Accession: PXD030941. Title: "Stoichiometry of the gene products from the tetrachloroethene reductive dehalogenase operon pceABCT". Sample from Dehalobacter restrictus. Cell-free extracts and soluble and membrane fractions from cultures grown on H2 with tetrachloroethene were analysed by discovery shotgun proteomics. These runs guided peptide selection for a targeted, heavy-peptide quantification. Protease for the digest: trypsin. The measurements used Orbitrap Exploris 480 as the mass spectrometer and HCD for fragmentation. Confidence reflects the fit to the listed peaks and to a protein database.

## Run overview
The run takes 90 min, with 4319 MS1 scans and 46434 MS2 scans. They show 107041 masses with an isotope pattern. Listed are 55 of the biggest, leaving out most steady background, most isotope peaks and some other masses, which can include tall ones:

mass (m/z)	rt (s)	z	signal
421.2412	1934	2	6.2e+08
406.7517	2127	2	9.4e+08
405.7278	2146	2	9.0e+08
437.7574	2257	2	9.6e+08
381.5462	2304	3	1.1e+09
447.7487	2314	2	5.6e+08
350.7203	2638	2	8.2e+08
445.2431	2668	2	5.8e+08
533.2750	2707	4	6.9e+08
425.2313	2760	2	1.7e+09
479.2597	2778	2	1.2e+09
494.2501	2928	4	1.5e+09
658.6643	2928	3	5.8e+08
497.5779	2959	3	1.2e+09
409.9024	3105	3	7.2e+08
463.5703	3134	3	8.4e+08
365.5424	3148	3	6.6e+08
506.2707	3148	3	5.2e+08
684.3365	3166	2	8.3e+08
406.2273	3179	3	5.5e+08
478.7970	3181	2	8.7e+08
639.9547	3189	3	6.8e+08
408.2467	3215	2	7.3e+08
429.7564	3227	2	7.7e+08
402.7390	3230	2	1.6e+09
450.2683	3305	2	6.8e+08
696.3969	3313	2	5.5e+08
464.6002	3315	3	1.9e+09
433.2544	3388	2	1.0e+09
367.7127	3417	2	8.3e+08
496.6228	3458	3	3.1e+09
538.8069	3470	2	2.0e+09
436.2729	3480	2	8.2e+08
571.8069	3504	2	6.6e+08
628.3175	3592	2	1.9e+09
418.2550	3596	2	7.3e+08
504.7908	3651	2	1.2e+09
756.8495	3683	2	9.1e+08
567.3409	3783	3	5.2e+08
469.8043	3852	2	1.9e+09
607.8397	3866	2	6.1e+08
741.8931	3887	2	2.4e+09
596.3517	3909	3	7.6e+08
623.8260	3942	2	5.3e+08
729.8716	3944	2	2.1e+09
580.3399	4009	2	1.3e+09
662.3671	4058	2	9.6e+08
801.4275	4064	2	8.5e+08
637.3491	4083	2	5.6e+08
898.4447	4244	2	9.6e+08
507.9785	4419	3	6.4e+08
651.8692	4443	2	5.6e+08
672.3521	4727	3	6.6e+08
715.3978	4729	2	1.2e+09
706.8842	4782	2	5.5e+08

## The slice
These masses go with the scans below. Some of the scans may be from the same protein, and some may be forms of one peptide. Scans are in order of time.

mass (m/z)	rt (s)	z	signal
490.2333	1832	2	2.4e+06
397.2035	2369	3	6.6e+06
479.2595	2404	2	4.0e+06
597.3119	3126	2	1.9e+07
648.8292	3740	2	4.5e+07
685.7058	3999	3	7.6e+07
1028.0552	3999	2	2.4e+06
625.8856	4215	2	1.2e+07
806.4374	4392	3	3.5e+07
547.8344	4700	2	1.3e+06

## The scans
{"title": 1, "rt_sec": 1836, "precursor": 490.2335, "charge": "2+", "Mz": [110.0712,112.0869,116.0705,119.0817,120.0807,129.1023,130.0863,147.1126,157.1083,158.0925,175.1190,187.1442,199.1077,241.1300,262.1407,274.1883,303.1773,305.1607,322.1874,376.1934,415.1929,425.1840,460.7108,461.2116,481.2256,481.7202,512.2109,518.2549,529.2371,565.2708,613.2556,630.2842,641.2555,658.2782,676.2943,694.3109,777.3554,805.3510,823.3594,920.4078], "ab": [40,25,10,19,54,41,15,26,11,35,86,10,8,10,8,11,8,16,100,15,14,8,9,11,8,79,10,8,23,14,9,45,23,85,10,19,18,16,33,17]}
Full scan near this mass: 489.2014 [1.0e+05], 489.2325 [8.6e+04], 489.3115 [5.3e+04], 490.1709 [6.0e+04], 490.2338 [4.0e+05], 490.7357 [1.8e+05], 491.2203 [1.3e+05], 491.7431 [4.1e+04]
Annotated peaks: 175.1190 [y1 +R], 322.1874 [y2 +F], 565.2708 [y4 +NE], 694.3109 [y5 +E], 823.3594 [y6 +E], 415.1929 [b3 +REE], 529.2371 [b4 +N], 658.2782 [b5 +E], 805.3510 [b6 +F], 157.1083 [y1-H2O], 158.0925 [y1-NH3], 305.1607 [y2-NH3], 512.2109 [b4-NH3], 641.2555 [b5-NH3], 630.2842 [a5], 777.3554 [a6], 481.2256 [parent-H2O++], 481.7202 [parent-NH3++], 112.0869 [immonium R-NH3], 120.0807 [immonium F]
Candidate sequences:
- REENEFR	0.99

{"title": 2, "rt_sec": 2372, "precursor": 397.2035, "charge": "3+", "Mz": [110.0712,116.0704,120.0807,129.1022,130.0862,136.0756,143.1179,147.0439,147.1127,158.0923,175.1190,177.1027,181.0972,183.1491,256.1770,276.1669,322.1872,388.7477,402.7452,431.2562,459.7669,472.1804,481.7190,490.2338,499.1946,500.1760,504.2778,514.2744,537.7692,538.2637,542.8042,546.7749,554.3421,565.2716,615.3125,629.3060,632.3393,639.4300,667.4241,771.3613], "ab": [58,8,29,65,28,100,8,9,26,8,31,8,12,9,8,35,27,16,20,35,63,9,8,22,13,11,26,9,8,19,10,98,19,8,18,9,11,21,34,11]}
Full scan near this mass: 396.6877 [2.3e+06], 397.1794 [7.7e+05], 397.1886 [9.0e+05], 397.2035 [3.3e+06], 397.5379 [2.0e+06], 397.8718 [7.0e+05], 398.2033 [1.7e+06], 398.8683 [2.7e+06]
Relative to scan 1, this peptide measures about 210.14 Da heavier. The peaks in common include scan 1's y1, y2 and y4.
Annotated peaks: 175.1190 [y1 +R], 322.1872 [y2 +F], 565.2716 [y4 +NE], 490.2338 [y7++ +REE], 546.7749 [y8++ +L], 158.0923 [y1-NH3], 481.7190 [y7-NH3++], 537.7692 [y8-H2O++], 538.2637 [y8-NH3++], 183.1491 [a2], 120.0807 [immonium F]
Candidate sequences:
- PLREENEFR	0.99

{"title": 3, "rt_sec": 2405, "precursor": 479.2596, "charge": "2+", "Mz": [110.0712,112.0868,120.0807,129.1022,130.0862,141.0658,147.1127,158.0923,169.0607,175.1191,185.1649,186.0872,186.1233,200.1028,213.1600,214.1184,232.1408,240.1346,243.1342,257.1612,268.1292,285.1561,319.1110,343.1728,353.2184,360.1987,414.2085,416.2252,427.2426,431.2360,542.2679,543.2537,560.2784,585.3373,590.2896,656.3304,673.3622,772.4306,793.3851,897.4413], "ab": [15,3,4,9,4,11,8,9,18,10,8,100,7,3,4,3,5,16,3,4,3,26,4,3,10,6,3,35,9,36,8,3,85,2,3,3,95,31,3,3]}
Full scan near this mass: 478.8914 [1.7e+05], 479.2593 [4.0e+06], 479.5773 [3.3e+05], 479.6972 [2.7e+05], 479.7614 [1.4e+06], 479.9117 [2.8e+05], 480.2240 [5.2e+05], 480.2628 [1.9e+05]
Annotated peaks: 175.1191 [y1 +R], 232.1408 [y2 +G], 360.1987 [y3 +Q], 431.2360 [y4 +A], 560.2784 [y5 +E], 673.3622 [y6 +L], 772.4306 [y7 +V], 186.0872 [b2 +AN], 285.1561 [b3 +V], 343.1728 [y3-NH3], 414.2085 [y4-NH3], 542.2679 [y5-H2O], 543.2537 [y5-NH3], 656.3304 [y6-NH3], 169.0607 [b2-NH3], 268.1292 [b3-NH3], 158.0923 [a2], 257.1612 [a3], 185.1649 [int VL-CO], 186.1233 [int NV-CO], 200.1028 [int AQ], 213.1600 [int VL], 214.1184 [int NV], 243.1342 [int LE], 112.0868 [immonium R-NH3]
Candidate sequences:
- ANVLEAQGR	0.99

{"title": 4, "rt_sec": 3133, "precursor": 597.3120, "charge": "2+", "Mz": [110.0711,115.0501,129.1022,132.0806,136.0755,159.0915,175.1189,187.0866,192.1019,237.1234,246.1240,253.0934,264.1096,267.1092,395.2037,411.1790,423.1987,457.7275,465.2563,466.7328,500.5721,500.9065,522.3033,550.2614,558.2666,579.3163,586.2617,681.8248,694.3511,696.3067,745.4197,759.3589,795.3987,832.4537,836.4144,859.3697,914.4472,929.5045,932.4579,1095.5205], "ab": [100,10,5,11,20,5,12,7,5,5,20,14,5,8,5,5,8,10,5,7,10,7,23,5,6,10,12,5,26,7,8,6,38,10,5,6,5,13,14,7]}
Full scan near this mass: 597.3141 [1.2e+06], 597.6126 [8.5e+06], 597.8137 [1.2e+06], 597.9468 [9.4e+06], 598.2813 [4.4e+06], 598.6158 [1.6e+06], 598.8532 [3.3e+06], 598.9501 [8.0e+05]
Annotated peaks: 175.1189 [y1 +R], 745.4197 [y7], 832.4537 [y8 +S], 929.5045 [y9 +P], 465.2563 [y9++], 237.1234 [a2], 136.0755 [immonium Y]
Candidate sequences:
- YTPSSGLLEAR	0.90
Further peaks fit a co-eluting peptide: SWHDGLYHTGDLAYR (3+, m/z 597.61): 411.1790 [b3], 522.3033 [y4], 694.3511 [y6], 696.3067 [b6], 795.3987 [y7], 859.3697 [b7], 932.4579 [y8], 1095.5205 [y9]

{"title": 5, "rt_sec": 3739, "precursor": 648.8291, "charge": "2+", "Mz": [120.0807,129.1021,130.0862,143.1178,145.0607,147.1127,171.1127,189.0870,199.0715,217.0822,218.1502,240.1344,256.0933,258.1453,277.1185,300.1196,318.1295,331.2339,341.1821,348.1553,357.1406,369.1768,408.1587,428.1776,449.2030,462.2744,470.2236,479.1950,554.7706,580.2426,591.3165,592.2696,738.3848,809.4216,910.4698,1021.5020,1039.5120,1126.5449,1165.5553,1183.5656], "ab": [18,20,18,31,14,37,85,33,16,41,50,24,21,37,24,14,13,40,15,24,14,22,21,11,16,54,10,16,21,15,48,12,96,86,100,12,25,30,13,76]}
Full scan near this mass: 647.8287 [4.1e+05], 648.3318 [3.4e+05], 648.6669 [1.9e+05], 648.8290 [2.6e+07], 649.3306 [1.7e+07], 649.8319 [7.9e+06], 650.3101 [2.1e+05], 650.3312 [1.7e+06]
Annotated peaks: 147.1127 [y1 +K], 218.1502 [y2 +A], 331.2339 [y3 +L], 462.2744 [y4 +M], 591.3165 [y5 +E], 738.3848 [y6 +F], 809.4216 [y7 +A], 910.4698 [y8 +T], 1039.5120 [y9 +E], 1126.5449 [y10 +S], 1183.5656 [y11 +G], 171.1127 [b2 +LG], 258.1453 [b3 +S], 129.1021 [y1-H2O], 130.0862 [y1-NH3], 1021.5020 [y9-H2O], 554.7706 [y10-H2O++], 1165.5553 [y11-H2O], 240.1344 [b3-H2O], 369.1768 [b4-H2O], 470.2236 [b5-H2O], 143.1178 [a2], 145.0607 [int GS], 189.0870 [int SE-CO], 199.0715 [int SE-H2O], 217.0822 [int SE], 277.1185 [int FE], 300.1196 [int SET-H2O], 318.1295 [int SET], 348.1553 [int AFE], 408.1587 [int FEM], 449.2030 [int ETAF], 479.1950 [int AFEM], 120.0807 [immonium F]
Candidate sequences:
- LGSETAFEMLAK	0.99

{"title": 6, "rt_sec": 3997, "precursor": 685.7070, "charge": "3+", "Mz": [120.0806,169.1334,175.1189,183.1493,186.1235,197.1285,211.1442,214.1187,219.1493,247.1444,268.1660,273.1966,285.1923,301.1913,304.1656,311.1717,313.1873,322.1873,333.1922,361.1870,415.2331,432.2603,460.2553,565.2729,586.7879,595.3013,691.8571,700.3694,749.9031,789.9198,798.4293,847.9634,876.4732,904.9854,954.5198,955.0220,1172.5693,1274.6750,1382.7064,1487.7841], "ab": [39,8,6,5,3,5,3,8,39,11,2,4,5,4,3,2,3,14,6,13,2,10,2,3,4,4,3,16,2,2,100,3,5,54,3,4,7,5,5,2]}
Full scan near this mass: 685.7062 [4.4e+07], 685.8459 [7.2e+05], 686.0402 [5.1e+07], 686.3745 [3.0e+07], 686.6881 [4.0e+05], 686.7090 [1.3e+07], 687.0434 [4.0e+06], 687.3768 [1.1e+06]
Against scan 2, the neutral mass is about 865.51 Da heavier. The peaks in common include scan 2's y1, y2 and y4.
Annotated peaks: 175.1189 [y1 +R], 322.1873 [y2 +F], 565.2729 [y4 +NE], 595.3013 [y9++], 700.3694 [y11++ +PI], 749.9031 [y12++ +V], 798.4293 [y13++ +P], 847.9634 [y14++ +V], 876.4732 [y15++ +G], 904.9854 [y16++ +G], 954.5198 [y17++ +V], 247.1444 [b2 +FV], 304.1656 [b3 +G], 361.1870 [b4 +G], 460.2553 [b5 +V], 1172.5693 [y9-NH3], 586.7879 [y9-NH3++], 1382.7064 [y11-NH3], 691.8571 [y11-NH3++], 789.9198 [y13-NH3++], 219.1493 [a2], 333.1922 [a4], 432.2603 [a5], 169.1334 [int VP-CO], 183.1493 [int PI-CO], 197.1285 [int VP], 211.1442 [int PI], 214.1187 [int VGG], 311.1717 [int GGVP], 313.1873 [int VGGV], 120.0806 [immonium F], 955.0220 [y17++ isotope]
Candidate sequences:
- FVGGVPVPIPLREENEFR	0.99

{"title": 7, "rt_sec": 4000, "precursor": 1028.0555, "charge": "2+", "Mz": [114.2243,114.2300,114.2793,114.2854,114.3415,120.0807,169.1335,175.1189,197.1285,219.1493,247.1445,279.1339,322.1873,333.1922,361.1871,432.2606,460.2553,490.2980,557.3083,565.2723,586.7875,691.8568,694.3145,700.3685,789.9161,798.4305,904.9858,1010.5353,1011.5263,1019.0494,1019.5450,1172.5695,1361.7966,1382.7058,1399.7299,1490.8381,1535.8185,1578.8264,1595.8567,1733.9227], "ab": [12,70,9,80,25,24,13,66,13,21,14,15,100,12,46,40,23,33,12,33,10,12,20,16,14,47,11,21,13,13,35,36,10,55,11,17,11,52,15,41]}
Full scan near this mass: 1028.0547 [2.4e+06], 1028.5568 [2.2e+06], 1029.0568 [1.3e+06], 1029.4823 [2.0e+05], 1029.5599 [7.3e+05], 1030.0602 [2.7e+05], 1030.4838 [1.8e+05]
Same neutral mass as scan 6, in a different charge state and at about the same time. The peaks in common include scan 6's b4, b5, y1, y2, y4, y11++, y13++ and y16++.
Annotated peaks: 175.1189 [y1 +R], 322.1873 [y2 +F], 565.2723 [y4 +NE], 694.3145 [y5 +E], 1399.7299 [y11], 700.3685 [y11++], 1595.8567 [y13 +PV], 798.4305 [y13++], 904.9858 [y16++ +GGV], 247.1445 [b2 +FV], 361.1871 [b4 +GG], 460.2553 [b5 +V], 557.3083 [b6 +P], 1361.7966 [b13], 1490.8381 [b14 +E], 1733.9227 [b16 +NE], 1172.5695 [y9-NH3], 586.7875 [y9-NH3++], 1382.7058 [y11-NH3], 691.8568 [y11-NH3++], 1578.8264 [y13-NH3], 789.9161 [y13-NH3++], 219.1493 [a2], 333.1922 [a4], 432.2606 [a5], 1019.0494 [parent-H2O++], 1019.5450 [parent-NH3++], 169.1335 [int VP-CO], 197.1285 [int VP], 120.0807 [immonium F]
Candidate sequences:
- FVGGVPVPIPLREENEFR	0.99

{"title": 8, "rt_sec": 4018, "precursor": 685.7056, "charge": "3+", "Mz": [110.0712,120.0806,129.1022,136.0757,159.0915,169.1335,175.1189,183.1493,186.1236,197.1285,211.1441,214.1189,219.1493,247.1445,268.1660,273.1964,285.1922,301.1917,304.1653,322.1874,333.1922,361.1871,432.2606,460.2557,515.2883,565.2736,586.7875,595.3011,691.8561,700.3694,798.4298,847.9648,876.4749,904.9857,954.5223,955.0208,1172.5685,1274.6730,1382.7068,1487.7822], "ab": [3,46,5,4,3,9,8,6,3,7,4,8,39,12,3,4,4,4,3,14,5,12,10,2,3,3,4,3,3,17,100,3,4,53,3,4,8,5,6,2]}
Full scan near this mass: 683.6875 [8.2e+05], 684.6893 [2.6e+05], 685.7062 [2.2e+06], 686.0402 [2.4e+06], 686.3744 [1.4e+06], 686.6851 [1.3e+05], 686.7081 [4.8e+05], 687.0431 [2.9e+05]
Same neutral mass as scan 7, in a different charge state and at about the same time. Recurring here: scan 7's b4, b5, y1, y2, y4, y11++, y13++ and y16++.
Annotated peaks: 175.1189 [y1 +R], 322.1874 [y2 +F], 565.2736 [y4 +NE], 595.3011 [y9++], 700.3694 [y11++ +PI], 798.4298 [y13++ +PV], 847.9648 [y14++ +V], 876.4749 [y15++ +G], 904.9857 [y16++ +G], 954.5223 [y17++ +V], 247.1445 [b2 +FV], 304.1653 [b3 +G], 361.1871 [b4 +G], 460.2557 [b5 +V], 1172.5685 [y9-NH3], 586.7875 [y9-NH3++], 1382.7068 [y11-NH3], 691.8561 [y11-NH3++], 219.1493 [a2], 333.1922 [a4], 432.2606 [a5], 169.1335 [int VP-CO], 183.1493 [int PI-CO], 197.1285 [int VP], 211.1441 [int PI], 214.1189 [int VGG], 120.0806 [immonium F], 955.0208 [y17++ isotope]
Candidate sequences:
- FVGGVPVPIPLREENEFR	0.99

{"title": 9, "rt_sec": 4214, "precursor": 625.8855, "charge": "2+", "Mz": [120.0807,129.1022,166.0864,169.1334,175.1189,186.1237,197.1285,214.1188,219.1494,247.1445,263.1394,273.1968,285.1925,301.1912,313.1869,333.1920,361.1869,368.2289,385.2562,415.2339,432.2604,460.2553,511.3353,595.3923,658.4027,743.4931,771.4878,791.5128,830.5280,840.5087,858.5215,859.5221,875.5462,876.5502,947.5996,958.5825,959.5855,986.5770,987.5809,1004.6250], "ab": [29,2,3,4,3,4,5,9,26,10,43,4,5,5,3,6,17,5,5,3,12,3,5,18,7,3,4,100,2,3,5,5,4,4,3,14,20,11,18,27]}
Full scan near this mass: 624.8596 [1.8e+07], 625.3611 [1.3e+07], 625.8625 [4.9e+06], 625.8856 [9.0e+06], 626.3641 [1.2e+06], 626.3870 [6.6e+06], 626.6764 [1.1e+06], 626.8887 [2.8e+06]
Against scan 8, this peptide measures about 804.34 Da lighter. Shared peaks include that scan's b2, b4, b5 and y1.
Annotated peaks: 175.1189 [y1 +R], 385.2562 [y3 +PL], 595.3923 [y5 +PI], 791.5128 [y7 +PV], 947.5996 [y9 +GV], 1004.6250 [y10 +G], 247.1445 [b2 +FV], 361.1869 [b4 +GG], 460.2553 [b5 +V], 368.2289 [y3-NH3], 219.1494 [a2], 333.1920 [a4], 432.2604 [a5], 169.1334 [int VP-CO], 197.1285 [int VP], 214.1188 [int VGG], 313.1869 [int VGGV], 120.0807 [immonium F]
Candidate sequences:
- FVGGVPVPIPLR	0.99

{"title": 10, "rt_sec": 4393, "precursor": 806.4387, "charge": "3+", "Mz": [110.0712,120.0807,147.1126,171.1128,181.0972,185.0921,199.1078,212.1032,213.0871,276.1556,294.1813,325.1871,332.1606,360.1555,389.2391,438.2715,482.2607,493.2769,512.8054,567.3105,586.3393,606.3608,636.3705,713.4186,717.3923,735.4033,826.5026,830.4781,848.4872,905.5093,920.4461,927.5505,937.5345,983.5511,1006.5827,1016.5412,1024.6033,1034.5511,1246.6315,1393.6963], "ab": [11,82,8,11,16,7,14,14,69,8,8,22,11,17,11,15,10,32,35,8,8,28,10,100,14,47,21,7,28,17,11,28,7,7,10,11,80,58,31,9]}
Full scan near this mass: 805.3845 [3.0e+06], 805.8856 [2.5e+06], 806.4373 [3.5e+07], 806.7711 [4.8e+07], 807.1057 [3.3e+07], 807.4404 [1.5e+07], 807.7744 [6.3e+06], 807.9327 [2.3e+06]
Annotated peaks: 147.1126 [y1 +K], 276.1556 [y2 +E], 389.2391 [y3 +I], 713.4186 [y6 +PNI], 826.5026 [y7 +L], 927.5505 [y8 +T], 1024.6033 [y9 +P], 512.8054 [y9++], 586.3393 [y10++ +F], 493.2769 [b4], 606.3608 [b5 +L], 735.4033 [b6 +E], 848.4872 [b7 +I], 905.5093 [b8 +G], 1034.5511 [b9 +E], 1246.6315 [b11 +PD], 1393.6963 [b12 +F], 717.3923 [b6-H2O], 830.4781 [b7-H2O], 1016.5412 [b9-H2O], 171.1128 [int IG], 181.0972 [int PT-H2O], 185.0921 [int PD-CO], 199.1078 [int PT], 212.1032 [int PN], 213.0871 [int PD], 325.1871 [int LPN], 360.1555 [int PDF], 438.2715 [int LPNI], 567.3105 [int PNIIE], 636.3705 [int PTLPNI], 110.0712 [immonium H], 120.0807 [immonium F]
Candidate sequences:
- EIIHLEIGEPDFPTLPNIIEK	0.99

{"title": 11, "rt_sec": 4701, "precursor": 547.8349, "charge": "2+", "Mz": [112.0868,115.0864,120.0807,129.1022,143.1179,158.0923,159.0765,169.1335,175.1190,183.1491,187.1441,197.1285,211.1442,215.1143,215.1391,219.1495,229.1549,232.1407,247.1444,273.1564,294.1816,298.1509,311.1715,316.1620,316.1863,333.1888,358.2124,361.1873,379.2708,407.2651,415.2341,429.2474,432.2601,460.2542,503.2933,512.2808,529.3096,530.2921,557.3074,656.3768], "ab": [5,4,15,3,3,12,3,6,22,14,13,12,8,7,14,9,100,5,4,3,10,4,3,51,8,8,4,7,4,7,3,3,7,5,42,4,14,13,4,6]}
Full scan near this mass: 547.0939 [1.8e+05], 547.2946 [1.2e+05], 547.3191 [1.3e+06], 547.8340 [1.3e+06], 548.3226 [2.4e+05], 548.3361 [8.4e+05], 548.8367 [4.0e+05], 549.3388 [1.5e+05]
Compared with scan 9, the neutral mass is about 156.10 Da lighter. Shared peaks include that scan's b2, b4 and b5. Moved by the same mass: that scan's y3 to 229.1549 (y2 here).
Annotated peaks: 229.1549 [y2 +PL], 247.1444 [b2 +FV], 361.1873 [b4 +GG], 460.2542 [b5 +V], 557.3074 [b6 +P], 656.3768 [b7 +V], 211.1442 [y2-H2O], 219.1495 [a2], 432.2601 [a5], 529.3096 [a6], 294.1816 [int PVP], 311.1715 [int GGVP], 407.2651 [int PVPI], 120.0807 [immonium F]
Candidate sequences:
- FVGGVPVPIPL	0.99

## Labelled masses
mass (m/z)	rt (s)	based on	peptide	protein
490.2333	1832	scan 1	REENEFR	Aminotransferase (A0A857DH78)
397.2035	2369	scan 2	PLREENEFR	Aminotransferase (A0A857DH78)
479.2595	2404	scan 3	ANVLEAQGR	Aminotransferase (A0A857DH78)
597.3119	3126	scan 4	YTPSSGLLEAR	Aminotransferase (A0A857DH78)
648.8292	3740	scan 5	LGSETAFEMLAK	Aminotransferase (A0A857DH78)
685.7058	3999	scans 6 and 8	FVGGVPVPIPLREENEFR	Aminotransferase (A0A857DH78)
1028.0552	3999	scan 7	FVGGVPVPIPLREENEFR	Aminotransferase (A0A857DH78)
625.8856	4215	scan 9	FVGGVPVPIPLR	Aminotransferase (A0A857DH78)
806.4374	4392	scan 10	EIIHLEIGEPDFPTLPNIIEK	Aminotransferase (A0A857DH78)
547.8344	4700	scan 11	FVGGVPVPIPL	Aminotransferase (A0A857DH78)

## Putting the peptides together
- Scans 1, 2, 3, 4, 5, 6, 7, 8, 9, 10 and 11: 9 peptides of Aminotransferase (GQ588_08620, A0A857DH78). These scans cover residues 12-53, 65-75 and 135-152 of its 389 residues.